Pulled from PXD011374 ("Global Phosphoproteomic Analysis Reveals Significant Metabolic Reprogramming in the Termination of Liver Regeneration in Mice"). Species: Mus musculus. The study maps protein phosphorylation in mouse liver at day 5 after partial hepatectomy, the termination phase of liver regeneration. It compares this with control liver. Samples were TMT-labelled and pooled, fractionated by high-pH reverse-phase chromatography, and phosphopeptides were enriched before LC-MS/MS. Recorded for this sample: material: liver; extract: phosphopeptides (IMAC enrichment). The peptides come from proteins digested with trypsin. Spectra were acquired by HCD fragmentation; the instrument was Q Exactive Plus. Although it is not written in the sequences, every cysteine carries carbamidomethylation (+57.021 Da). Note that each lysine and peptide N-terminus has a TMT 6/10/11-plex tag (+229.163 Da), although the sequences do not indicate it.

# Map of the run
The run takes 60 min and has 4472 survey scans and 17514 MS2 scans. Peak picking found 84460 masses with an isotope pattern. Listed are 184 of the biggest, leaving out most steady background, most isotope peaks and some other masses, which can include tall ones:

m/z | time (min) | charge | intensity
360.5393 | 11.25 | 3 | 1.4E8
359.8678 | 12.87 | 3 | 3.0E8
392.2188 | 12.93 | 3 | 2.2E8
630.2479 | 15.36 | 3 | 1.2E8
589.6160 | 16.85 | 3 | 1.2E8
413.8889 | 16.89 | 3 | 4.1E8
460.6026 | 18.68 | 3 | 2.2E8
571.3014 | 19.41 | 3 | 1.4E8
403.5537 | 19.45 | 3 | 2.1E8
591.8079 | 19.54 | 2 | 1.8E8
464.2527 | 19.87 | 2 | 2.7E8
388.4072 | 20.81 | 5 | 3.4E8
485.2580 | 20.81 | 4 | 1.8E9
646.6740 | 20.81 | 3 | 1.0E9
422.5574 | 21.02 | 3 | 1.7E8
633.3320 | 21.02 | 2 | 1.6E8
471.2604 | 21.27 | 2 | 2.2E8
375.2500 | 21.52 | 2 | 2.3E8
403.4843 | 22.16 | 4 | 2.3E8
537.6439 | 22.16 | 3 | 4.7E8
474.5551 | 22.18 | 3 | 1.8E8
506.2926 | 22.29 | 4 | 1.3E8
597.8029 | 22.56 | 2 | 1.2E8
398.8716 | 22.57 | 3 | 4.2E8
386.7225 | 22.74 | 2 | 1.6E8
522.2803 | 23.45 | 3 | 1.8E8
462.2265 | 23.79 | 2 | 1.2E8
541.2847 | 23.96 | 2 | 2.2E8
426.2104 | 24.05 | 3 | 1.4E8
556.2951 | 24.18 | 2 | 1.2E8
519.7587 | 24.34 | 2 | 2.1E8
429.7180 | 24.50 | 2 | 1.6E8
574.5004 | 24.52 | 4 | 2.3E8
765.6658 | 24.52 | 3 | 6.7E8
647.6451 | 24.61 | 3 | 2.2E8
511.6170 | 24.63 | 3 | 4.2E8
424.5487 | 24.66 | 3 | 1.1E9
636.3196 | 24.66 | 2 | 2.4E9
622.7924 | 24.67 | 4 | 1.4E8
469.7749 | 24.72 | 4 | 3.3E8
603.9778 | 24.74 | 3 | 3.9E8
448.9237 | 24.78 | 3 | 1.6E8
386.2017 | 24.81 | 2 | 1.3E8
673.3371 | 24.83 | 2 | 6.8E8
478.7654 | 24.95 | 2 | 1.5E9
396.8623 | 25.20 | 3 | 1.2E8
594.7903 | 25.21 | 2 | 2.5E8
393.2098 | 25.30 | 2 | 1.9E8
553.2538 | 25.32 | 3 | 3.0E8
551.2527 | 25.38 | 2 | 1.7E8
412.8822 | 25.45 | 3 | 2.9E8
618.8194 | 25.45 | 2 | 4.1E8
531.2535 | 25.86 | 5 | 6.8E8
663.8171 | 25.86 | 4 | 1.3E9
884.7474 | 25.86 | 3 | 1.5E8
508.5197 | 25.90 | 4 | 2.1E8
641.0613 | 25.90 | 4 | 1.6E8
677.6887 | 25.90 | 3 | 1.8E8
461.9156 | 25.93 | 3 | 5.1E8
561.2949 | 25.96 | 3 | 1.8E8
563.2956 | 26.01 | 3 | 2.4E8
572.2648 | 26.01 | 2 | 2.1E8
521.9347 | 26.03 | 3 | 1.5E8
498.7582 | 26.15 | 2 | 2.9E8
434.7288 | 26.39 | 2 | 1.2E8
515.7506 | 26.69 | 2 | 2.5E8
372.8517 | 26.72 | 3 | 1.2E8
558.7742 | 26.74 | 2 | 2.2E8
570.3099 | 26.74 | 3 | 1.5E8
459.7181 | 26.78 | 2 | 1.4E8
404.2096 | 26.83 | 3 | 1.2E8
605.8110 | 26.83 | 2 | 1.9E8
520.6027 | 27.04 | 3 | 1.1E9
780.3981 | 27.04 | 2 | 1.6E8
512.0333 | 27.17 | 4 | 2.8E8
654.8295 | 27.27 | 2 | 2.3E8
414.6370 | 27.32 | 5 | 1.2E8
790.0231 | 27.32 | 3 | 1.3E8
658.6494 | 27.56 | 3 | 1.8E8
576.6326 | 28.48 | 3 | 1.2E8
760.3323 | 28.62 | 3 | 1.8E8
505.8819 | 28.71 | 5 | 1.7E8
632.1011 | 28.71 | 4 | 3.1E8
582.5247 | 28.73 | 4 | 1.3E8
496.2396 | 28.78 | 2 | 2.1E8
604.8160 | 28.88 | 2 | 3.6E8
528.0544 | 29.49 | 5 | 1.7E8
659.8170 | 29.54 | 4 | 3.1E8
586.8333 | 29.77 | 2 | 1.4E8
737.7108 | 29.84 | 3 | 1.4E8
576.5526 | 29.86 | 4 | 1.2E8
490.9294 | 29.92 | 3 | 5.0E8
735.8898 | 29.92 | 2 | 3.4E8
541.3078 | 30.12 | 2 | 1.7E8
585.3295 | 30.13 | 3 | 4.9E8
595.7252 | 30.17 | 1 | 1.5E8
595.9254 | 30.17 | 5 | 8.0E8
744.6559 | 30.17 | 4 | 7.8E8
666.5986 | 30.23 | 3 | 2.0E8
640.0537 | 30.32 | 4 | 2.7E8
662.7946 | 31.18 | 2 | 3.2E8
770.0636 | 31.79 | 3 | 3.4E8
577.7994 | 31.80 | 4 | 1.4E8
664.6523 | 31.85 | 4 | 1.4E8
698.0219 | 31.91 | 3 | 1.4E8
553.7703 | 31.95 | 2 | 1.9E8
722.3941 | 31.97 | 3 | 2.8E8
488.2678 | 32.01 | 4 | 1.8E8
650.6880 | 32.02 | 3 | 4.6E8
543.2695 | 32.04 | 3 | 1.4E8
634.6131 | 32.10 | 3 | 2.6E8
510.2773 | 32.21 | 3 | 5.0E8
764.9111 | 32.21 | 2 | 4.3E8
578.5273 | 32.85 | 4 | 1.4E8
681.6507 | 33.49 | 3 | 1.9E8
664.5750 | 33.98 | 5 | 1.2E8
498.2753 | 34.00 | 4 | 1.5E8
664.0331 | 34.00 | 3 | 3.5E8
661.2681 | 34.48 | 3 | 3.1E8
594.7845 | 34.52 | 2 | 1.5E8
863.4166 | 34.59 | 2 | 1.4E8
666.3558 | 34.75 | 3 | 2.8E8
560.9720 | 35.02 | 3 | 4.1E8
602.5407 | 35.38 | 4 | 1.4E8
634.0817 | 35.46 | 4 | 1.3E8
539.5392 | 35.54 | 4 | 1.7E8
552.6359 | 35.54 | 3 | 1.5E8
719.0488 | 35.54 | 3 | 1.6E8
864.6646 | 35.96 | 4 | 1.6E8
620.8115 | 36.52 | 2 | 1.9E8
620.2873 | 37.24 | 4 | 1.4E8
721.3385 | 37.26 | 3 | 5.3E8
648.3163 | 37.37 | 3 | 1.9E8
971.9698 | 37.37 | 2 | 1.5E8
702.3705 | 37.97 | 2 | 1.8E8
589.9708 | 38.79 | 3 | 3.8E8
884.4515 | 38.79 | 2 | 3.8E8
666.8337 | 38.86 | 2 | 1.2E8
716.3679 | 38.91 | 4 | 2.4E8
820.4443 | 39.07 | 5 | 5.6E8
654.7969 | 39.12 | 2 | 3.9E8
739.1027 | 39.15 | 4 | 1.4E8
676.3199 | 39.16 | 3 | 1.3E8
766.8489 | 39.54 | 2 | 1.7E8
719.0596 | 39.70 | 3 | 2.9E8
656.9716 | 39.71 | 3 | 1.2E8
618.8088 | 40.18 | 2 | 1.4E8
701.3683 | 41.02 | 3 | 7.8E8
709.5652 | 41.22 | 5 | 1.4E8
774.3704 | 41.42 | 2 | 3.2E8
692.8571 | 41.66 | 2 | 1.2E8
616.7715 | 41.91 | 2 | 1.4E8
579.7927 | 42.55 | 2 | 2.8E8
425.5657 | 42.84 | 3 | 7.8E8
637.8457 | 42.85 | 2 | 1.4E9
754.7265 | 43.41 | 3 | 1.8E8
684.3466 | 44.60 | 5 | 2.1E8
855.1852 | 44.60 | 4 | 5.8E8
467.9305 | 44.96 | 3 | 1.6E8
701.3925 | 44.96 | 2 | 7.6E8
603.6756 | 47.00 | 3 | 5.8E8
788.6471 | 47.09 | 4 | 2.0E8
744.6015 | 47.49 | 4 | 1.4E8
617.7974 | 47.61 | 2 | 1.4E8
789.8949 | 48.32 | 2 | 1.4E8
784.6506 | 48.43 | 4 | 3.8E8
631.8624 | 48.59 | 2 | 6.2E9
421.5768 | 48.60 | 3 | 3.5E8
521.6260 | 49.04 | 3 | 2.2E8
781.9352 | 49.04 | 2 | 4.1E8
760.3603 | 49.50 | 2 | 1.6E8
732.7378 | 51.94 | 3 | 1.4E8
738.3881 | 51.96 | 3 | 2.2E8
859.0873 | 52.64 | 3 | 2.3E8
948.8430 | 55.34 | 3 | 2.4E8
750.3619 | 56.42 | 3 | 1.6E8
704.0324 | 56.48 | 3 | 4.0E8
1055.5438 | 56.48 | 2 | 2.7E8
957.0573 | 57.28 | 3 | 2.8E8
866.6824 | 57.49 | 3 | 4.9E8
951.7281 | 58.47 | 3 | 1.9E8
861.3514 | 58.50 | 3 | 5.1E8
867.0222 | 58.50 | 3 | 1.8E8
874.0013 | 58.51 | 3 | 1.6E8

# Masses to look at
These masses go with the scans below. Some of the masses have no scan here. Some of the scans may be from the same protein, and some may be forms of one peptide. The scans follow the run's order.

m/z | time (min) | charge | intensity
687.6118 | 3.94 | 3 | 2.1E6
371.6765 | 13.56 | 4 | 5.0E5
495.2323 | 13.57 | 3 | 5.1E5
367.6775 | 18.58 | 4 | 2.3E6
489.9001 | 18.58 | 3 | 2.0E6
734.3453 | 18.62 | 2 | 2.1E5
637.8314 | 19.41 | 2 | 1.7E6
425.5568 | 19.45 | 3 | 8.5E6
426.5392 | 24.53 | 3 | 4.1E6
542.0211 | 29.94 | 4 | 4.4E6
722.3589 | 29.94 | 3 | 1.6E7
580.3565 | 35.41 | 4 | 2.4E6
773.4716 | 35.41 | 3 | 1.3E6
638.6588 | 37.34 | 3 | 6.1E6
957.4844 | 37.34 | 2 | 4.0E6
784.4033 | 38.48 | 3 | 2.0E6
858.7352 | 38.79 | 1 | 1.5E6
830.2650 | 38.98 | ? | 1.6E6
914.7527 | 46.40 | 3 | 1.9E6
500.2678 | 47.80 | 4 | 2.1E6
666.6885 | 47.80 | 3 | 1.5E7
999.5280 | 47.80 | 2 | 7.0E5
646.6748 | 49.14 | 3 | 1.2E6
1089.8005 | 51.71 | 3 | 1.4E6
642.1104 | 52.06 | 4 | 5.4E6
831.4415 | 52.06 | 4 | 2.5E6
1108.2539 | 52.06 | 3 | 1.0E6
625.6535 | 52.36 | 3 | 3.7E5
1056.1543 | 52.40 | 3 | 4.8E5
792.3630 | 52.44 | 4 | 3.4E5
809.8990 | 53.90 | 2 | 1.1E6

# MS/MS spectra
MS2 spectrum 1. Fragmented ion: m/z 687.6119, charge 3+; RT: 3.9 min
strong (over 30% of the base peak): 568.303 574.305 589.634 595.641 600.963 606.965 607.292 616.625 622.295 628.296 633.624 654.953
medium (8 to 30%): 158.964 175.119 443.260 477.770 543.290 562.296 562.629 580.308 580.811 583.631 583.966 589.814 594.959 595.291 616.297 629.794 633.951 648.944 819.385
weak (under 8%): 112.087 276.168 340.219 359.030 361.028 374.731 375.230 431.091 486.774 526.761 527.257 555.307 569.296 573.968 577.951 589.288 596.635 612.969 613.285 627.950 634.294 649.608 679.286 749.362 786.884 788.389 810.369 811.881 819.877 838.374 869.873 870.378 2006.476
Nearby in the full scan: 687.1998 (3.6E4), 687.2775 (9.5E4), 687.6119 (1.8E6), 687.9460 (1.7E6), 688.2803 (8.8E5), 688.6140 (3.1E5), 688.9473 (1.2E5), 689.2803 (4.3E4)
Top candidate: no peptide assigned

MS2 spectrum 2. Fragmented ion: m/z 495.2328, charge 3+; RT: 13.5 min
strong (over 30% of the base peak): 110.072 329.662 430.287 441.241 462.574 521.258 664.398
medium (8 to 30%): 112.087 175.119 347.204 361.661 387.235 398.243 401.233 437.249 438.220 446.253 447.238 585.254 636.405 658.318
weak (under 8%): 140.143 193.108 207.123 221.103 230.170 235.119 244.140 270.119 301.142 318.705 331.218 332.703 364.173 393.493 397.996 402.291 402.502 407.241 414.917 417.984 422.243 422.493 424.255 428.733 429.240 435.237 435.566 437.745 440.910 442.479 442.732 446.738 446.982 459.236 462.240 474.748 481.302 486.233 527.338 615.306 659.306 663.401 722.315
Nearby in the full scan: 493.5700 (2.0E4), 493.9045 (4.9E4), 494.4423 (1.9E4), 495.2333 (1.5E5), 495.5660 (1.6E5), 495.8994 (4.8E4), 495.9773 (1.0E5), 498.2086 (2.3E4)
Top candidate: TVPHHM(+15.99)GHS(+79.97)R
Reliability: 99%
Next best: nothing close
Source protein: Selenocysteine insertion sequence-binding protein 2-like (Secisbp2l, Q6A098)
Peak annotations: 110.072 = imm(H), 462.574 = p-H3PO4³⁺, 664.398 = b4, 430.287 = b2, 438.220 = y4-H3PO4, 361.661 = y6-H3PO4²⁺, 636.405 = a4, 175.119 = y1, 585.254 = y5-H3PO4, 401.233 = b5²⁺, 112.087 = imm(R-NH3), 331.218 = b1, 332.703 = b4²⁺, 244.140 = y2-H3PO4, 722.315 = y6-H3PO4, 527.338 = b3, 230.170 = tag ion, 402.291 = a2, 474.748 = b6²⁺, 235.119 = PH internal, 207.123 = PH-CO internal

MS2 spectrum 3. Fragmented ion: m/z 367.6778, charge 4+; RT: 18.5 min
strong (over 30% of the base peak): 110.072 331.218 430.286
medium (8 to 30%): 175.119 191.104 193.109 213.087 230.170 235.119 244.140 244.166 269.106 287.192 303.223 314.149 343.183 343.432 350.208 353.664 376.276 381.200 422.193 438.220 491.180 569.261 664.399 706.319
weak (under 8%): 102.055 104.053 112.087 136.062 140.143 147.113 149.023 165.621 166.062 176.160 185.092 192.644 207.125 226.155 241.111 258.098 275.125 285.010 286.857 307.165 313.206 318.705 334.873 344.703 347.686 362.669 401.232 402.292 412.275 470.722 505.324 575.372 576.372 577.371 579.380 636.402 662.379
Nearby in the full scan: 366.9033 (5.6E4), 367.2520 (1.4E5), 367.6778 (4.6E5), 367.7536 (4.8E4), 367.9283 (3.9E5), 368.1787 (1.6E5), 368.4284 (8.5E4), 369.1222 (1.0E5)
Against scan 2, this peptide measures about 15.99 Da lighter. Shared peaks include that scan's b1, b2, b4, b5²⁺ and y1.
Top candidate: TVPHHMGHS(+79.97)R
Reliability: 99%
Next best: nothing close
Source protein: Selenocysteine insertion sequence-binding protein 2-like (Secisbp2l, Q6A098)
Peak annotations: 110.072 = imm(H), 430.286 = b2, 331.218 = b1, 353.664 = y6-H3PO4²⁺, 569.261 = y5-H3PO4, 438.220 = y4-H3PO4, 230.170 = tag ion, 422.193 = y7-H3PO4²⁺, 664.399 = b4, 706.319 = y6-H3PO4, 235.119 = PH internal, 343.183 = p-H3PO4⁴⁺, 244.140 = y2-H3PO4, 175.119 = y1, 269.106 = HM internal, 303.223 = a1, 191.104 = y3-H3PO4²⁺, 343.432 = p-H3PO4⁴⁺ iso1, 381.200 = y3-H3PO4, 470.722 = y8-H3PO4²⁺, 402.292 = a2, 275.125 = HH internal, 401.232 = b5²⁺, 636.402 = a4, 104.053 = imm(M), 112.087 = imm(R-NH3), 412.275 = b2-H2O, 241.111 = HM-CO internal, 207.125 = PH-CO internal

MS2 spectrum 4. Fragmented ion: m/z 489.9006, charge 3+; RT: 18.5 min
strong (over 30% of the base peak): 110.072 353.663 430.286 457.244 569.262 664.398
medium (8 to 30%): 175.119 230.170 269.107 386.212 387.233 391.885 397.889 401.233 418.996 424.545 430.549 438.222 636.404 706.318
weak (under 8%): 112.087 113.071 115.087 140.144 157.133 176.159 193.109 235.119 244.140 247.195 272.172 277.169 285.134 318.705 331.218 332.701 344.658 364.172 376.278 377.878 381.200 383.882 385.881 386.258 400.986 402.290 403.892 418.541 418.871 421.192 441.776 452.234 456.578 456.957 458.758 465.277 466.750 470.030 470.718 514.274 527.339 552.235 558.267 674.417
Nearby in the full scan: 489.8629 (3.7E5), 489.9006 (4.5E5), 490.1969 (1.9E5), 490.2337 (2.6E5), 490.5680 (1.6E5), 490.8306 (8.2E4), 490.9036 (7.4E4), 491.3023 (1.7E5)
Same neutral mass as scan 3, at another charge and at about the same time. The peaks in common include that scan's b1, b2, b4, b5²⁺ and y1.
Top candidate: TVPHHMGHS(+79.97)R
Reliability: 99%
Next best: nothing close
Source protein: Selenocysteine insertion sequence-binding protein 2-like (Secisbp2l, Q6A098)
Peak annotations: 110.072 = imm(H), 569.262 = y5-H3PO4, 430.286 = b2, 457.244 = p-H3PO4³⁺, 664.398 = b4, 353.663 = y6-H3PO4²⁺, 438.222 = y4-H3PO4, 636.404 = a4, 706.318 = y6-H3PO4, 175.119 = y1, 230.170 = tag ion, 269.107 = HM internal, 401.233 = b5²⁺, 112.087 = imm(R-NH3), 331.218 = b1, 466.750 = b6²⁺, 381.200 = y3-H3PO4, 527.339 = b3, 402.290 = a2, 470.718 = y8-H3PO4²⁺, 244.140 = y2-H3PO4, 235.119 = PH internal, 285.134 = y5-H3PO4²⁺, 332.701 = b4²⁺

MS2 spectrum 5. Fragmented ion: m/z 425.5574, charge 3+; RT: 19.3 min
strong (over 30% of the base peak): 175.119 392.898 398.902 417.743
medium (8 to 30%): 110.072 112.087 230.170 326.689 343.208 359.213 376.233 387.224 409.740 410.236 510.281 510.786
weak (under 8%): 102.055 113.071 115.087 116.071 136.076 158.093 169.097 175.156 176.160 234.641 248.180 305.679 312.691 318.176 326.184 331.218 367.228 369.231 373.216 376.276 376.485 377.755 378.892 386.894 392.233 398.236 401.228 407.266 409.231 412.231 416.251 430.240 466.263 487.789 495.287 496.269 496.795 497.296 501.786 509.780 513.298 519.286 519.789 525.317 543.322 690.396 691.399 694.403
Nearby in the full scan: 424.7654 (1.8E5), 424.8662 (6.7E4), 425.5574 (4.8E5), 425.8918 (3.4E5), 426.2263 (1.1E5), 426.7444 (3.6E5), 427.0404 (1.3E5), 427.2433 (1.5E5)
Top candidate: EHRLS(+79.97)PAR
Reliability: 99%
Next best: nothing close
Source protein: Myosin light chain kinase, smooth muscle (Mylk, Q6PDN3)
Peak annotations: 392.898 = p-H3PO4³⁺, 175.119 = y1, 417.743 = b5-H3PO4²⁺, 343.208 = y3, 110.072 = imm(H), 326.689 = b3²⁺, 230.170 = tag ion, 359.213 = b1, 409.740 = y7-H3PO4²⁺, 112.087 = imm(R-NH3), 525.317 = y5-H3PO4, 412.231 = y4-H3PO4, 318.176 = b3-NH3²⁺, 158.093 = y1-NH3, 331.218 = a1, 501.786 = b7-H3PO4²⁺, 496.269 = b2, 326.184 = y3-NH3, 102.055 = imm(E), 169.097 = PA internal

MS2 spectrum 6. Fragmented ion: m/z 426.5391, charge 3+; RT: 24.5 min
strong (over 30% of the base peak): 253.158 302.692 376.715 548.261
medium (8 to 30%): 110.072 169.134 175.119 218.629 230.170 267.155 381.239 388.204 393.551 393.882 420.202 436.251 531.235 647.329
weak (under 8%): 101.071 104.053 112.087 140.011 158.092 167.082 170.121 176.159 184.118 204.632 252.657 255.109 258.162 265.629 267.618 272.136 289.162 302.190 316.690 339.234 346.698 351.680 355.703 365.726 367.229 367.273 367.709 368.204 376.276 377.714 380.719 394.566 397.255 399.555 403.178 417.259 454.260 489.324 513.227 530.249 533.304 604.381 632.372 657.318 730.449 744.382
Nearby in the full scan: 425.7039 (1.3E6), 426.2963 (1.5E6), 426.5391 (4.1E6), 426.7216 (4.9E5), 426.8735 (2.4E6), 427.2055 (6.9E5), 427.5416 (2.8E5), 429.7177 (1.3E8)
Top candidate: HS(+79.97)PVQMNR
Reliability: 99%
Next best: nothing close
Source protein: F-BAR domain only protein 2 (Fcho2, Q3UQN2)
Peak annotations: 548.261 = y4, 436.251 = b2-H3PO4, 420.202 = y3, 393.882 = p-H3PO4³⁺, 267.155 = b3-H3PO4²⁺, 531.235 = y4-NH3, 175.119 = y1, 230.170 = tag ion, 110.072 = imm(H), 647.329 = y5, 218.629 = b2-H3PO4²⁺, 367.229 = b1, 272.136 = y2-NH3, 289.162 = y2, 316.690 = b4-H3PO4²⁺, 101.071 = imm(Q), 530.249 = y4-H2O, 632.372 = b4-H3PO4, 112.087 = imm(R-NH3), 380.719 = b5-H3PO4²⁺, 533.304 = b3-H3PO4, 158.092 = y1-NH3, 104.053 = imm(M), 184.118 = b1²⁺, 267.618 = b2²⁺, 339.234 = a1, 744.382 = y6, 403.178 = y3-NH3

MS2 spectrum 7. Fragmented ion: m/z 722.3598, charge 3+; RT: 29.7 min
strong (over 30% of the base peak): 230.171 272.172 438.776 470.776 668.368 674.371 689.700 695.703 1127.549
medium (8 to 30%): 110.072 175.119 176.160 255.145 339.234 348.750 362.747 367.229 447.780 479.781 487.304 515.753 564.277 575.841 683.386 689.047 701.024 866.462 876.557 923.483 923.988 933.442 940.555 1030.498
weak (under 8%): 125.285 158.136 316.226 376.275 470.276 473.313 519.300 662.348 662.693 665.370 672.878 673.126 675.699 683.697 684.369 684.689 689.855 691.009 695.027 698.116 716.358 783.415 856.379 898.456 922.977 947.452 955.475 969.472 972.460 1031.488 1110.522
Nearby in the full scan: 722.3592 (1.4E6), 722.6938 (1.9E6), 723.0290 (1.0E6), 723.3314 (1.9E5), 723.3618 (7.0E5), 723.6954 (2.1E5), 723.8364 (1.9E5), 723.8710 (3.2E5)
Top candidate: HKM(+15.99)S(+79.97)PPPSSFNEPR
Reliability: 99%
Next best: nothing close
Source protein: Ribonucleoprotein PTB-binding 1 (Raver1, Q9CW46)
Peak annotations: 470.776 = b4-H3PO4²⁺, 1127.549 = y10, 272.172 = y2, 689.700 = p-H3PO4³⁺, 230.171 = tag ion, 701.024 = p-CH4SO³⁺, 175.119 = y1, 933.442 = y8, 362.747 = b2²⁺, 1030.498 = y9, 339.234 = a1, 110.072 = imm(H), 564.277 = y10²⁺, 515.753 = y9²⁺, 367.229 = b1, 255.145 = y2-NH3, 716.358 = p-H2O³⁺, 898.456 = b12-H3PO4²⁺, 947.452 = b12²⁺, 1110.522 = y10-NH3, 519.300 = b5-H3PO4²⁺

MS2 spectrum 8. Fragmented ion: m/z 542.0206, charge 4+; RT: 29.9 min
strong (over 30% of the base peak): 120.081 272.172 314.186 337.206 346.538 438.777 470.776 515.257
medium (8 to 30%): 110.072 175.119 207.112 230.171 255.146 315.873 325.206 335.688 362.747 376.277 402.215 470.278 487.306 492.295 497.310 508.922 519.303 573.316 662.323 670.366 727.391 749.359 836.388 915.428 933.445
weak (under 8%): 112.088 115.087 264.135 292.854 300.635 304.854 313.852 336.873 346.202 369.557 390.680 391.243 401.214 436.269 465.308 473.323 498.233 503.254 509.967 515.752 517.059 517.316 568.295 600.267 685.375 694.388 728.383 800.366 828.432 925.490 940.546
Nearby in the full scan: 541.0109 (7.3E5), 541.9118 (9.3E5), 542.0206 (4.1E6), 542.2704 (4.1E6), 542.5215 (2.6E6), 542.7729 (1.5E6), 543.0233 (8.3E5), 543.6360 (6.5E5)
Same neutral mass as scan 7, at another charge and at about the same time. The peaks in common include scan 7's b2²⁺, y1, y2, y8 and y9²⁺.
Top candidate: HKM(+15.99)S(+79.97)PPPSSFNEPR
Reliability: 99%
Next best: nothing close
Source protein: Ribonucleoprotein PTB-binding 1 (Raver1, Q9CW46)
Peak annotations: 470.776 = b4-H3PO4²⁺, 272.172 = y2, 120.081 = imm(F), 515.257 = y4, 519.303 = b5-H3PO4²⁺, 933.445 = y8, 836.388 = y7, 230.171 = tag ion, 749.359 = y6, 255.146 = y2-NH3, 175.119 = y1, 110.072 = imm(H), 662.323 = y5, 362.747 = b2²⁺, 915.428 = y8-H2O, 498.233 = y4-NH3, 436.269 = b3²⁺, 401.214 = y3, 515.752 = y9²⁺, 568.295 = b5²⁺, 112.088 = imm(R-NH3), 940.546 = b4-H3PO4

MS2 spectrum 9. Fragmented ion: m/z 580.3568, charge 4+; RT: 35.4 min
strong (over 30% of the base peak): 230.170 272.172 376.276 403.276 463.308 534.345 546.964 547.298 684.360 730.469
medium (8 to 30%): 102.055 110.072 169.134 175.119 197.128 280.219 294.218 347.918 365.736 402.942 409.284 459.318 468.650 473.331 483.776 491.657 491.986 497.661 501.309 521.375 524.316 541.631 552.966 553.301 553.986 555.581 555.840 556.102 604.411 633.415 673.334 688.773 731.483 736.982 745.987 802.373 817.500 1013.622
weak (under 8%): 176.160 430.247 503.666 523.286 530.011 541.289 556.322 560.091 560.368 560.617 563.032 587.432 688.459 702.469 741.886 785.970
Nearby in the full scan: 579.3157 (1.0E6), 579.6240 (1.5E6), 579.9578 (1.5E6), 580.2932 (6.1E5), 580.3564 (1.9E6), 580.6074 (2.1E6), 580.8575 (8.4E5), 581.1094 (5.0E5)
Top candidate: KPKPS(+79.97)PVSPVASK
Reliability: 99%
Next best: nothing close
Source protein: E3 ubiquitin-protein ligase RNF213 (Rnf213, E9Q555)
Peak annotations: 534.345 = y3, 230.170 = tag ion, 463.308 = y2, 730.469 = y5, 376.276 = y1, 604.411 = b5-H3PO4²⁺, 521.375 = b3²⁺, 347.918 = b3³⁺, 633.415 = y4, 817.500 = y6, 1013.622 = y8, 365.736 = y5²⁺, 745.987 = b8-H3PO4²⁺, 294.218 = b1²⁺, 501.309 = b7³⁺, 702.469 = b7-H3PO4²⁺, 785.970 = b8-H2O²⁺, 587.432 = b1

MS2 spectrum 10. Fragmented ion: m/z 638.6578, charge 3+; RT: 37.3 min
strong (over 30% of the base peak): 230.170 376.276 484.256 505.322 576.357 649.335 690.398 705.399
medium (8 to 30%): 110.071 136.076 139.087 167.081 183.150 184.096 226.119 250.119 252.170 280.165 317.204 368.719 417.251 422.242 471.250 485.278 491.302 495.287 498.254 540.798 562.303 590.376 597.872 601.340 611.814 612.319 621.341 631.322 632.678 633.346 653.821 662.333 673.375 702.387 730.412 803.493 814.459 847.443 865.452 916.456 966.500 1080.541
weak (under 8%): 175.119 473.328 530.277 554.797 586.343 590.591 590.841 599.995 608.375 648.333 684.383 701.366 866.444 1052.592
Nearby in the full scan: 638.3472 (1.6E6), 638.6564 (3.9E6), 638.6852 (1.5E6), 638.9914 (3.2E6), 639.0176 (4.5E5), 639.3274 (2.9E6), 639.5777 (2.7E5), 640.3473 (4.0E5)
Top candidate: SSTGSPTS(+79.97)PINAEK
Reliability: 98%
Next best: nothing close
Source protein: Myosin light chain kinase, smooth muscle (Mylk, Q6PDN3)
Peak annotations: 649.335 = b5, 690.398 = y4, 376.276 = y1, 230.170 = tag ion, 505.322 = y2, 576.357 = y3, 916.456 = b8-H3PO4, 621.341 = a5, 562.303 = b4, 631.322 = b5-H2O, 280.165 = y3-NH3²⁺, 803.493 = y5, 673.375 = y4-NH3, 485.278 = y7-H3PO4²⁺, 317.204 = b1, 847.443 = b7

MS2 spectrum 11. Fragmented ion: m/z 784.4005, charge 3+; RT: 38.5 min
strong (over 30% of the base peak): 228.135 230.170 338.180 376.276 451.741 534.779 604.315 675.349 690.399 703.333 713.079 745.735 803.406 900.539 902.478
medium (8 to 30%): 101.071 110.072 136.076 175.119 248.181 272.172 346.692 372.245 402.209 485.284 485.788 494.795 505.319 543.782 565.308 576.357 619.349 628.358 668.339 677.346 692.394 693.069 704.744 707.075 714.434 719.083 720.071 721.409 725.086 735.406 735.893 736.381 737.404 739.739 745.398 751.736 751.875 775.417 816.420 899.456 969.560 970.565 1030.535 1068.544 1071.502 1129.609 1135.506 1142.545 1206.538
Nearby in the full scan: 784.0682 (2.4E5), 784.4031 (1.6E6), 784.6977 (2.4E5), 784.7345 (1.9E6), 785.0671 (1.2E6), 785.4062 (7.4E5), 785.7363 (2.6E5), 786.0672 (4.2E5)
Top candidate: KSS(+79.97)TGSPTS(+79.97)PINAEK
Reliability: 50%
Next best: KSSTGS(+79.97)PTS(+79.97)PINAEK [15%]; KS(+79.97)STGSPTS(+79.97)PINAEK [15%]; KSS(+79.97)TGS(+79.97)PTSPINAEK [10%]
Source protein: Myosin light chain kinase, smooth muscle (Mylk, Q6PDN3)
Peak annotations (best match): 230.170 = tag ion, 900.539 = y6, 534.779 = b6-H2O²⁺, 690.399 = y4, 376.276 = y1, 576.357 = y3, 751.736 = p-H3PO4³⁺, 494.795 = b6-H3PO4²⁺, 485.788 = y7-H3PO4²⁺ iso1, 505.319 = y2, 677.346 = b9-H3PO4²⁺, 485.284 = y7-H3PO4²⁺, 372.245 = b3-H3PO4²⁺, 543.782 = b6²⁺, 970.565 = y7-H3PO4 iso1, 969.560 = y7-H3PO4, 1068.544 = b6-H2O

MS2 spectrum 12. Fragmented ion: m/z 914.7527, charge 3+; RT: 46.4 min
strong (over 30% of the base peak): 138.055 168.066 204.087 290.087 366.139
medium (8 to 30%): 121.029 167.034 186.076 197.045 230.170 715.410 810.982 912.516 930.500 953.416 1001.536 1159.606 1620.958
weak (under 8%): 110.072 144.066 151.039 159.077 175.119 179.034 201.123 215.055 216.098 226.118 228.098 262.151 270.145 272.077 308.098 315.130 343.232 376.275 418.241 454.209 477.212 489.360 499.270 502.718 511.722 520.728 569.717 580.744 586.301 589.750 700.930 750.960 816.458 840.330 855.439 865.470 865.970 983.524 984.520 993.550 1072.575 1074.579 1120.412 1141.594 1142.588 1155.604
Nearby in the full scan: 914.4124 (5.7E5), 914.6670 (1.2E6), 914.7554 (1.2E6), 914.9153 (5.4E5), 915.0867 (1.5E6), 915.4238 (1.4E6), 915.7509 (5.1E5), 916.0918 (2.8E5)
Top candidate: AES(+79.97)SS(+79.97)SISSSASLSAANTPTVGVSR
Reliability: 25%
Next best: AES(+79.97)SSS(+79.97)ISSSASLSAANTPTVGVSR [25%]; AESS(+79.97)S(+79.97)SISSSASLSAANTPTVGVSR [15%]; AESS(+79.97)SS(+79.97)ISSSASLSAANTPTVGVSR [15%]
Source protein: F-BAR domain only protein 2 (Fcho2, Q3UQN2)
Peak annotations (best match): 715.410 = y7, 1001.536 = y10, 930.500 = y9, 1159.606 = y12, 953.416 = b7-H3PO4, 230.170 = tag ion, 418.241 = y4, 1072.575 = y11, 840.330 = b6-H3PO4, 816.458 = y8, 262.151 = y2, 175.119 = y1, 1142.588 = y12-NH3, 1141.594 = y12-H2O, 984.520 = y10-NH3, 586.301 = b4-H3PO4, 983.524 = y10-H2O, 1120.412 = b8-H2O, 499.270 = b3-H3PO4

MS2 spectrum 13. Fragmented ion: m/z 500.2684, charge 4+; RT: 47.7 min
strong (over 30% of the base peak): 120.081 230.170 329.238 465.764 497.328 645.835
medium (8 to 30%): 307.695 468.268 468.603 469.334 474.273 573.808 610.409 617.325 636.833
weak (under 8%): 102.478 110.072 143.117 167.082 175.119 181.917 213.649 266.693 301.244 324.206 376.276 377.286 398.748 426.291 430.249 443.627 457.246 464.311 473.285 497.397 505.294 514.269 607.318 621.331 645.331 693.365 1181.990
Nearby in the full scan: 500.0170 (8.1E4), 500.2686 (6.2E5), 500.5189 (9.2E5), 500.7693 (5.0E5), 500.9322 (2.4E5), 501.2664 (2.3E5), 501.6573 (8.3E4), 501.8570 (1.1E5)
Top candidate: VPAIGSFS(+79.97)PGEDRK
Reliability: 95%
Next best: nothing close
Source protein: Myosin light chain kinase, smooth muscle (Mylk, Q6PDN3)
Peak annotations: 497.328 = b3, 645.835 = y10-H3PO4²⁺, 465.764 = y6²⁺, 329.238 = b1, 120.081 = imm(F), 230.170 = tag ion, 573.808 = y8-H3PO4²⁺, 617.325 = y9-H3PO4²⁺, 469.334 = a3, 610.409 = b4, 324.206 = y3²⁺, 457.246 = y6-NH3²⁺, 376.276 = y1, 301.244 = a1, 426.291 = b2, 266.693 = y2²⁺

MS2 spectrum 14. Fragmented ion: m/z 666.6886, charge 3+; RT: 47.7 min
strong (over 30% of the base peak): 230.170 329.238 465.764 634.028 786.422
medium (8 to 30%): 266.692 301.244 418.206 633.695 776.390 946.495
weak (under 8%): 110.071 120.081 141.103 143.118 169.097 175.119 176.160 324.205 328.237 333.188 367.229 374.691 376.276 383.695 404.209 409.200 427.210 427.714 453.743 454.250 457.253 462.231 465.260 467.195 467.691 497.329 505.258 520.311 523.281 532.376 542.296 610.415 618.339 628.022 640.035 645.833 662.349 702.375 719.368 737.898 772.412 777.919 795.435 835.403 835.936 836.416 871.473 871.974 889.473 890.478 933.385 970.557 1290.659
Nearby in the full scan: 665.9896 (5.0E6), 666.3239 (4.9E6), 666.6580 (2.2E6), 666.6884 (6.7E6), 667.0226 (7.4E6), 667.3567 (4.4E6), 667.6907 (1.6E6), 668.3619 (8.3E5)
The same neutral mass as scan 13, in a different charge state and at about the same time. Recurring here: scan 13's b1, b3, b4, y1, y2²⁺, y3²⁺ and y6²⁺.
Top candidate: VPAIGSFS(+79.97)PGEDRK
Reliability: 70%
Next best: VPAIGS(+79.97)FSPGEDRK [30%]
Source protein: Myosin light chain kinase, smooth muscle (Mylk, Q6PDN3)
Peak annotations (best match): 634.028 = p-H3PO4³⁺, 786.422 = y13-H3PO4²⁺, 329.238 = b1, 465.764 = y6²⁺, 230.170 = tag ion, 301.244 = a1, 266.692 = y2²⁺, 970.557 = b8-H3PO4, 169.097 = PA internal, 376.276 = y1, 324.205 = y3²⁺, 645.833 = y10-H3PO4²⁺, 835.403 = y13²⁺, 702.375 = y11-H3PO4²⁺, 120.081 = imm(F), 141.103 = PA-CO internal, 737.898 = y12-H3PO4²⁺, 457.253 = y6-NH3²⁺, 610.415 = b4, 532.376 = y2, 497.329 = b3, 1290.659 = y10-H3PO4

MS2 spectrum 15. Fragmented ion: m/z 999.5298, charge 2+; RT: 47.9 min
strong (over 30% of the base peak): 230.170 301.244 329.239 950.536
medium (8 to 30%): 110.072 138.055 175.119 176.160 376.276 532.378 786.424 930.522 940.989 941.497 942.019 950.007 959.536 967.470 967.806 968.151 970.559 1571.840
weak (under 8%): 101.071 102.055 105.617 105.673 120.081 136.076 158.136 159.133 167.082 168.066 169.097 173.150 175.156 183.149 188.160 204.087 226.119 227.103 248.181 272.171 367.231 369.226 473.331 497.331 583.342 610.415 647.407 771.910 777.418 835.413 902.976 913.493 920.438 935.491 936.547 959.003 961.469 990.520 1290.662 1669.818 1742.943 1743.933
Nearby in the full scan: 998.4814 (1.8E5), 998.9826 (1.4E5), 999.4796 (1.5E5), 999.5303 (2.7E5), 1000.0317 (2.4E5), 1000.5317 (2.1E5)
The same neutral mass as scan 13, at another charge and at about the same time. Recurring here: scan 13's b1, b3, b4 and y1.
Top candidate: VPAIGSFS(+79.97)PGEDRK
Reliability: 85%
Next best: VPAIGS(+79.97)FSPGEDRK [15%]
Source protein: Myosin light chain kinase, smooth muscle (Mylk, Q6PDN3)
Peak annotations (best match): 950.536 = p-H3PO4²⁺, 230.170 = tag ion, 329.239 = b1, 301.244 = a1, 930.522 = y6, 786.424 = y13-H3PO4²⁺, 376.276 = y1, 1571.840 = y13-H3PO4, 970.559 = b8-H3PO4, 532.378 = y2, 610.415 = b4, 497.331 = b3, 647.407 = y3, 835.413 = y13²⁺, 1290.662 = y10-H3PO4, 990.520 = p-H2O²⁺, 102.055 = imm(E), 120.081 = imm(F), 913.493 = y6-NH3, 169.097 = PA internal, 1669.818 = y13

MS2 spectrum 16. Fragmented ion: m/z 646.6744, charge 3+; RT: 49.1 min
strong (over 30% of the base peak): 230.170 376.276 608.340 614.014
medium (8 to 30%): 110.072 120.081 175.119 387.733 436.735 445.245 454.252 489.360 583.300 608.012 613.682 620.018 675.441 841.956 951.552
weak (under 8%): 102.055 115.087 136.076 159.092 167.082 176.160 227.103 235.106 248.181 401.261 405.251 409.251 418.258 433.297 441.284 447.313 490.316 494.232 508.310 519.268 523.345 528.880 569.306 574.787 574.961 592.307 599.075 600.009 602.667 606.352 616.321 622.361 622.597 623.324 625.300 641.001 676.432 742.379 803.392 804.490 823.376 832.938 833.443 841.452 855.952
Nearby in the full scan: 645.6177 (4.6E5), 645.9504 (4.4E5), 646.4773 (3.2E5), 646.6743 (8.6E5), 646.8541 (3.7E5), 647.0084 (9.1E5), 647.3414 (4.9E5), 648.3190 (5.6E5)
Top candidate: RRYS(+79.97)DFEWLK
Reliability: 99%
Next best: nothing close
Source protein: Sorting nexin-12 (Snx12, O70493)
Peak annotations: 614.014 = p-H3PO4³⁺, 376.276 = y1, 230.170 = tag ion, 445.245 = b5-H3PO4²⁺, 120.081 = imm(F), 489.360 = y2, 675.441 = y3, 951.552 = y5, 583.300 = b7-H3PO4²⁺, 387.733 = b4-H3PO4²⁺, 494.232 = b5²⁺, 159.092 = imm(W), 804.490 = y4, 136.076 = imm(Y), 102.055 = imm(E), 641.001 = p-NH3³⁺

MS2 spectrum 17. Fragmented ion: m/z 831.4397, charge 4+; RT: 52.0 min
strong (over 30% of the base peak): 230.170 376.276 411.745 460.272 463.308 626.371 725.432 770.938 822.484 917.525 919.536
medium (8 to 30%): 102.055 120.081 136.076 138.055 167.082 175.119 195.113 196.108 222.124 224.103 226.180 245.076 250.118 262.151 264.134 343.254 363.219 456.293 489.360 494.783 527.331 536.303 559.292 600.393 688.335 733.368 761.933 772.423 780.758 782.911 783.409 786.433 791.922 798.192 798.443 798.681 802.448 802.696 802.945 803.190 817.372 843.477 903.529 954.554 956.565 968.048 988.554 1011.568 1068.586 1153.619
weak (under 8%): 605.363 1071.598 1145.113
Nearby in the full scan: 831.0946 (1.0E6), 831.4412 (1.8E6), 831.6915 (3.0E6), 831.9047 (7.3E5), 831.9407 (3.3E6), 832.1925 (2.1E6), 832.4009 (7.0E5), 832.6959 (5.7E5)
Top candidate: LSGINEIPRPFSPPVTSNTS(+79.97)PPPTAPLAR
Reliability: 99%
Next best: nothing close
Source protein: F-BAR domain only protein 2 (Fcho2, Q3UQN2)
Peak annotations: 822.484 = y8, 725.432 = y7, 460.272 = y9²⁺, 411.745 = y8²⁺, 770.938 = b12²⁺, 919.536 = y9, 917.525 = b15²⁺, 230.170 = tag ion, 456.293 = y4, 1068.586 = b18²⁺, 761.933 = b12-H2O²⁺, 968.048 = b16²⁺, 843.477 = b6, 1153.619 = b20-H3PO4²⁺, 102.055 = imm(E), 175.119 = y1, 363.219 = y7²⁺, 120.081 = imm(F), 343.254 = b1, 956.565 = b7, 1011.568 = b17²⁺, 600.393 = b4, 527.331 = y5, 494.783 = y10-H3PO4²⁺, 988.554 = y10-H3PO4, 195.113 = PP internal, 605.363 = b9²⁺

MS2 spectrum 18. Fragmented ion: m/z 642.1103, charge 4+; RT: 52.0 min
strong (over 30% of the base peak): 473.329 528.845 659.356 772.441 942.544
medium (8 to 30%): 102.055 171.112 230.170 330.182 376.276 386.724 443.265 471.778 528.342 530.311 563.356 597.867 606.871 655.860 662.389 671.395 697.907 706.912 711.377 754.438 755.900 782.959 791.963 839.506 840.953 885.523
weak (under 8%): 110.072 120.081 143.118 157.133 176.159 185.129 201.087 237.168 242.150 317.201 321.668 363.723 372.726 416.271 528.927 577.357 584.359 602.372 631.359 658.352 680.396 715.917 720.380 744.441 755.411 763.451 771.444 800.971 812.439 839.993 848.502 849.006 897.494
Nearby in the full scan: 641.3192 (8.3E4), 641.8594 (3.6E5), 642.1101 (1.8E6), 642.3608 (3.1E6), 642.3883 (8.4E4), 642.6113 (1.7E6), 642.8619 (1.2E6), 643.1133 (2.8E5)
Top candidate: SVNEILGLAESS(+79.97)PKEPK
Reliability: 98%
Next best: nothing close
Source protein: Caspase activity and apoptosis inhibitor 1 (Caap1, Q8VDY9)
Peak annotations: 659.356 = b4, 528.845 = y5²⁺, 772.441 = b5, 942.544 = b7, 473.329 = y2, 606.871 = y7-H3PO4²⁺, 706.912 = y9-H3PO4²⁺, 791.963 = y11-H3PO4²⁺, 230.170 = tag ion, 840.953 = y11²⁺, 530.311 = b3, 885.523 = b6, 376.276 = y1, 755.900 = y9²⁺, 102.055 = imm(E), 711.377 = y8-H2O²⁺, 563.356 = y6-H3PO4²⁺, 655.860 = y7²⁺, 671.395 = y8-H3PO4²⁺, 171.112 = LG internal, 631.359 = a4, 897.494 = y12²⁺, 849.006 = y12-H3PO4²⁺ iso1, 584.359 = y3-H2O, 720.380 = y8²⁺, 848.502 = y12-H3PO4²⁺, 602.372 = y3, 744.441 = a5, 416.271 = b2, 201.087 = AE internal, 143.118 = LG-CO internal, 317.201 = b1, 242.150 = GLA internal, 755.411 = b5-NH3, 763.451 = y10-H3PO4²⁺, 157.133 = LA-CO internal, 237.168 = y2²⁺, 185.129 = LA internal, 812.439 = y10²⁺

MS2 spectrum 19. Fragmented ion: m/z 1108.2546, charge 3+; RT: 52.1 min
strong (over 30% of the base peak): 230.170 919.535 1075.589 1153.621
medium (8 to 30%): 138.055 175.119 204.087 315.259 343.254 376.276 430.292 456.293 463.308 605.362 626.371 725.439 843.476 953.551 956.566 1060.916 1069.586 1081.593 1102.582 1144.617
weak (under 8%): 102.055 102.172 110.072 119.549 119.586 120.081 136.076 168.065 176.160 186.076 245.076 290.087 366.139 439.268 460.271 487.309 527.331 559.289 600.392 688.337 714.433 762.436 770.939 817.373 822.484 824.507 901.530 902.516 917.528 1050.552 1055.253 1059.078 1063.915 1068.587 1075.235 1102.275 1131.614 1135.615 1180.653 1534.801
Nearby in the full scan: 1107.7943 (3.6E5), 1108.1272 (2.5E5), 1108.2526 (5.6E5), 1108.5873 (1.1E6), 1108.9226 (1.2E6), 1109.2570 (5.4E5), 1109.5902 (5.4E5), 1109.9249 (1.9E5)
Same neutral mass as scan 17, at another charge and at about the same time. Recurring here: scan 17's b18²⁺, y1, y4, y5, y7, y8, y9 and y9²⁺.
Top candidate: LSGINEIPRPFSPPVTSNTS(+79.97)PPPTAPLAR
Reliability: 95%
Next best: nothing close
Source protein: F-BAR domain only protein 2 (Fcho2, Q3UQN2)
Peak annotations: 919.535 = y9, 1075.589 = p-H3PO4³⁺, 1153.621 = b20-H3PO4²⁺, 230.170 = tag ion, 343.254 = b1, 175.119 = y1, 725.439 = y7, 843.476 = b6, 956.566 = b7, 456.293 = y4, 315.259 = a1, 605.362 = b9²⁺, 1102.582 = p-NH3³⁺, 770.939 = b12²⁺, 822.484 = y8, 600.392 = b4, 1068.587 = b18²⁺, 487.309 = b3, 527.331 = y5, 902.516 = y9-NH3, 439.268 = y4-NH3, 714.433 = b5, 120.081 = imm(F), 917.528 = b15²⁺, 460.271 = y9²⁺, 102.055 = imm(E), 901.530 = y9-H2O

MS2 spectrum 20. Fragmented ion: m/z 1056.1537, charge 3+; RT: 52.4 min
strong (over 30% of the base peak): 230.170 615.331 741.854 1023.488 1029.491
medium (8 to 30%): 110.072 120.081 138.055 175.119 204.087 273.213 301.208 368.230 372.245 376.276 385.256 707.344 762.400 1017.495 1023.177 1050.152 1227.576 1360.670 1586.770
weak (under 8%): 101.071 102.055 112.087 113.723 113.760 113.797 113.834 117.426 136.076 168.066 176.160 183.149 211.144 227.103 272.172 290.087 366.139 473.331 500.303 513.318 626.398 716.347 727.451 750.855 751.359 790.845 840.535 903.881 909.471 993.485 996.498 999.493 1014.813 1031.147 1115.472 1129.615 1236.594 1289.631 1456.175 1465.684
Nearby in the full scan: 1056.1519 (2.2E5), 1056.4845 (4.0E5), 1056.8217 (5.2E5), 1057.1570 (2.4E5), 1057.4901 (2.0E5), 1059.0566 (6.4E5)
Top candidate: AAQDFFSTCRS(+79.97)PEACCELTLQPLR
Reliability: 99%
Next best: nothing close
Source protein: Uroporphyrinogen decarboxylase (Urod, P70697)
Peak annotations: 1023.488 = p-H3PO4³⁺, 741.854 = b11-H3PO4²⁺, 230.170 = tag ion, 615.331 = b4, 175.119 = y1, 1586.770 = y13, 385.256 = y3, 301.208 = b1, 120.081 = imm(F), 368.230 = y3-NH3, 707.344 = b10²⁺, 372.245 = b2, 1360.670 = y11, 273.213 = a1, 1050.152 = p-H2O³⁺, 762.400 = b5, 1227.576 = y20-H3PO4²⁺, 513.318 = y4, 500.303 = b3, 909.471 = b6, 840.535 = y7, 227.103 = PE internal, 1289.631 = y10, 727.451 = y6, 183.149 = PL-CO internal, 903.881 = b13²⁺, 790.845 = b11²⁺, 996.498 = b7, 101.071 = imm(Q), 211.144 = PL internal, 102.055 = imm(E), 626.398 = y5, 1129.615 = y9, 112.087 = imm(R-NH3)

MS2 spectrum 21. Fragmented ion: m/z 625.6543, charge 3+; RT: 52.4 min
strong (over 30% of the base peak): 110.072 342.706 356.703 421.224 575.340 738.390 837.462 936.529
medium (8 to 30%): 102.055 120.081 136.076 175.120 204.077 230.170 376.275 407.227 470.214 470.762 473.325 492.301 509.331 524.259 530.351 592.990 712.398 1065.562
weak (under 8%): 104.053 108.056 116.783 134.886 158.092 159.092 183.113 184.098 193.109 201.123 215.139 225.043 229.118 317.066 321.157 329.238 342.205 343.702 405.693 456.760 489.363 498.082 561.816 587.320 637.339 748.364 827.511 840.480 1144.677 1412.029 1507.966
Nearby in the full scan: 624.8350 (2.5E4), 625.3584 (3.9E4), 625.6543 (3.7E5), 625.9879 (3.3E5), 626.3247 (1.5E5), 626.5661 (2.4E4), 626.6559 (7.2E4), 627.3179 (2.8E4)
Top candidate: VYT(+79.97)HEVVTLWYR
Reliability: 99%
Next best: nothing close
Source protein: Cyclin-dependent kinase 1 (Cdk1, P11440)
Peak annotations: 421.224 = b5-H3PO4²⁺, 110.072 = imm(H), 356.703 = b4-H3PO4²⁺, 837.462 = y6, 575.340 = b3-H3PO4, 936.529 = y7, 738.390 = y5, 470.762 = b6-H3PO4²⁺, 175.120 = y1, 230.170 = tag ion, 492.301 = b2, 102.055 = imm(E), 712.398 = b4-H3PO4, 592.990 = p-H3PO4³⁺, 1065.562 = y8, 524.259 = y3, 470.214 = b5²⁺, 136.076 = imm(Y), 201.123 = VT internal, 329.238 = b1, 405.693 = b4²⁺, 159.092 = imm(W), 637.339 = y4, 229.118 = EV internal, 183.113 = VT-H2O internal, 321.157 = y2-NH3, 215.139 = TL internal, 158.092 = y1-NH3

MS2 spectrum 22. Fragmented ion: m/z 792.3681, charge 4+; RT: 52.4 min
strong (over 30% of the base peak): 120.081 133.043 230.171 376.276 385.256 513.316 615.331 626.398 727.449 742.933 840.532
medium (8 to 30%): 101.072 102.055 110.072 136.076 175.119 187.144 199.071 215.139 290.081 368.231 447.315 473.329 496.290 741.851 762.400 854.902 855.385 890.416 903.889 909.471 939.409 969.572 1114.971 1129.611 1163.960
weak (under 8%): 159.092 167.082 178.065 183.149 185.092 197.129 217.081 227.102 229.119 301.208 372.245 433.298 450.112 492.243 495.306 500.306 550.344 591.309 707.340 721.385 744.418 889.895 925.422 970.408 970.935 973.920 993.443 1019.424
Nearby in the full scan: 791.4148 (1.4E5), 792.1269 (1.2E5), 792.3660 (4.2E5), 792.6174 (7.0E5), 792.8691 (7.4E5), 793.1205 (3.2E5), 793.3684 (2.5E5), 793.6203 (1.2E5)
The same neutral mass as scan 20, at another charge and at about the same time. Recurring here: that scan's b13²⁺, y1, y3, y4, y5, y6, y7 and y9.
Top candidate: AAQDFFSTCRS(+79.97)PEACCELTLQPLR
Reliability: 85%
Next best: AAQDFFS(+79.97)TCRSPEACCELTLQPLR [10%]
Source protein: Uroporphyrinogen decarboxylase (Urod, P70697)
Peak annotations (best match): 120.081 = imm(F), 727.449 = y6, 385.256 = y3, 615.331 = b4, 626.398 = y5, 513.316 = y4, 133.043 = imm(C(cam)), 230.171 = tag ion, 840.532 = y7, 175.119 = y1, 762.400 = b5, 903.889 = b13²⁺, 939.409 = b14²⁺, 102.055 = imm(E), 741.851 = b11-H3PO4²⁺, 890.416 = b14-H3PO4²⁺, 368.231 = y3-NH3, 969.572 = y8, 290.081 = CE internal, 215.139 = LT internal, 1129.611 = y9, 187.144 = LT-CO internal, 854.902 = b13-H3PO4²⁺, 101.072 = imm(Q), 909.471 = b6, 1163.960 = b17²⁺, 1114.971 = b17-H3PO4²⁺, 496.290 = y4-NH3, 1019.424 = b15²⁺, 707.340 = b10²⁺, 500.306 = b3, 227.102 = PE internal, 450.112 = CCE internal, 197.129 = LT-H2O internal, 495.306 = y4-H2O, 372.245 = b2, 301.208 = b1

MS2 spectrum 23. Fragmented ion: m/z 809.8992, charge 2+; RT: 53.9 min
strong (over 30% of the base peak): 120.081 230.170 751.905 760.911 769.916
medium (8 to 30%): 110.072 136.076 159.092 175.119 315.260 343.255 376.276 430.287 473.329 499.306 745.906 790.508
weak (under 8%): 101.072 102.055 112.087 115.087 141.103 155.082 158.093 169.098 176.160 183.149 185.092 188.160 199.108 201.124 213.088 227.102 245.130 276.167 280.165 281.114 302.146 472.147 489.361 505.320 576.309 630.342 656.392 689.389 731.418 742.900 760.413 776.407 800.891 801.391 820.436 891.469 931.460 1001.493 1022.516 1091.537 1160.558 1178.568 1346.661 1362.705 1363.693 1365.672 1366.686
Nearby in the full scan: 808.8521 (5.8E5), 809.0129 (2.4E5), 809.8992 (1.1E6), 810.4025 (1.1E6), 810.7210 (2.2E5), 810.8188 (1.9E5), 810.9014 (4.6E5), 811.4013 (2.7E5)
Top candidate: LSS(+79.97)MAMISGLSGR
Reliability: 99%
Next best: nothing close
Source protein: Myosin light chain kinase, smooth muscle (Mylk, Q6PDN3)
Peak annotations: 760.911 = p-H3PO4²⁺, 230.170 = tag ion, 343.255 = b1, 175.119 = y1, 499.306 = b3-H3PO4, 315.260 = a1, 430.287 = b2, 1022.516 = y10, 1178.568 = y12-H3PO4, 891.469 = y9, 576.309 = y6, 1091.537 = y11-H3PO4, 302.146 = y3-NH3, 820.436 = y8, 158.093 = y1-NH3, 112.087 = imm(R-NH3), 801.391 = p-NH3²⁺, 689.389 = y7, 800.891 = p-H2O²⁺, 630.342 = b4-H3PO4

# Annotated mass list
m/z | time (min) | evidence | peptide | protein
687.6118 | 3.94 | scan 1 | no label | -
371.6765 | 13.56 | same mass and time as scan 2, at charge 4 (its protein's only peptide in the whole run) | TVPHHM(+15.99)GHS(+79.97)R | Secisbp2l (rests on one peptide)
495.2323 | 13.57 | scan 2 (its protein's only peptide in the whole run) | TVPHHM(+15.99)GHS(+79.97)R | Secisbp2l (rests on one peptide)
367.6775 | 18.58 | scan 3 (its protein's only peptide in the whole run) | TVPHHMGHS(+79.97)R | Secisbp2l (rests on one peptide)
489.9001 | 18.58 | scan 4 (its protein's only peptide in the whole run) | TVPHHMGHS(+79.97)R | Secisbp2l (rests on one peptide)
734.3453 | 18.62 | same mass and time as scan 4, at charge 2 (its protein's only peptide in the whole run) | TVPHHMGHS(+79.97)R | Secisbp2l (rests on one peptide)
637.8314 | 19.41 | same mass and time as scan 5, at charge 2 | EHRLS(+79.97)PAR | Mylk
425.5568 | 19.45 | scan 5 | EHRLS(+79.97)PAR | Mylk
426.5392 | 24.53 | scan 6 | HS(+79.97)PVQMNR | Fcho2
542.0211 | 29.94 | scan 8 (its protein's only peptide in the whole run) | HKM(+15.99)S(+79.97)PPPSSFNEPR | Raver1 (rests on one peptide)
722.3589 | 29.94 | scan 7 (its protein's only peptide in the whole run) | HKM(+15.99)S(+79.97)PPPSSFNEPR | Raver1 (rests on one peptide)
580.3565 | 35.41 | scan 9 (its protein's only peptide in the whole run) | KPKPS(+79.97)PVSPVASK | Rnf213 (rests on one peptide)
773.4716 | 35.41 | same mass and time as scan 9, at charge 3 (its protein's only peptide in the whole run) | KPKPS(+79.97)PVSPVASK | Rnf213 (rests on one peptide)
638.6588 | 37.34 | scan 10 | SSTGSPTS(+79.97)PINAEK | Mylk
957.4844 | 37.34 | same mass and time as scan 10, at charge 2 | SSTGSPTS(+79.97)PINAEK | Mylk
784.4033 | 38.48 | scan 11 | KSS(+79.97)TGSPTS(+79.97)PINAEK (site uncertain) | Mylk
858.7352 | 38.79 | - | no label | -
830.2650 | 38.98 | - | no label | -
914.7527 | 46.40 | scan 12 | AES(+79.97)SS(+79.97)SISSSASLSAANTPTVGVSR (site uncertain) | Fcho2
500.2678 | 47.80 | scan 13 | VPAIGSFS(+79.97)PGEDRK | Mylk
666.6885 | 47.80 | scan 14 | VPAIGSFS(+79.97)PGEDRK (site uncertain) | Mylk
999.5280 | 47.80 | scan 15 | VPAIGSFS(+79.97)PGEDRK (site uncertain) | Mylk
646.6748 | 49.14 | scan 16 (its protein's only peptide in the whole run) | RRYS(+79.97)DFEWLK | Snx12 (rests on one peptide)
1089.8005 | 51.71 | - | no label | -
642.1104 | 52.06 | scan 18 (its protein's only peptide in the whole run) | SVNEILGLAESS(+79.97)PKEPK | Caap1 (rests on one peptide)
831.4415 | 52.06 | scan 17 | LSGINEIPRPFSPPVTSNTS(+79.97)PPPTAPLAR | Fcho2
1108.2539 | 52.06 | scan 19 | LSGINEIPRPFSPPVTSNTS(+79.97)PPPTAPLAR | Fcho2
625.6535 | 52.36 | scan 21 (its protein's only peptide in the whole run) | VYT(+79.97)HEVVTLWYR | Cdk1 (rests on one peptide)
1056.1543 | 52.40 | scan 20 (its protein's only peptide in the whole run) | AAQDFFSTCRS(+79.97)PEACCELTLQPLR | Urod (rests on one peptide)
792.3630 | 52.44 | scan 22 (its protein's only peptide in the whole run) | AAQDFFSTCRS(+79.97)PEACCELTLQPLR (site uncertain) | Urod (rests on one peptide)
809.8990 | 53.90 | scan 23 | LSS(+79.97)MAMISGLSGR | Mylk

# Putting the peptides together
- Scans 5, 10, 11, 13, 14, 15 and 23: 5 peptides of Myosin light chain kinase, smooth muscle (Mylk, Q6PDN3). These scans cover residues 348-361, 598-605 and 1780-1807 of its 1941 residues.
- Scans 6, 12, 17 and 19: 3 peptides of F-BAR domain only protein 2 (Fcho2, Q3UQN2). These scans cover residues 393-400 and 476-529 of its 809 residues.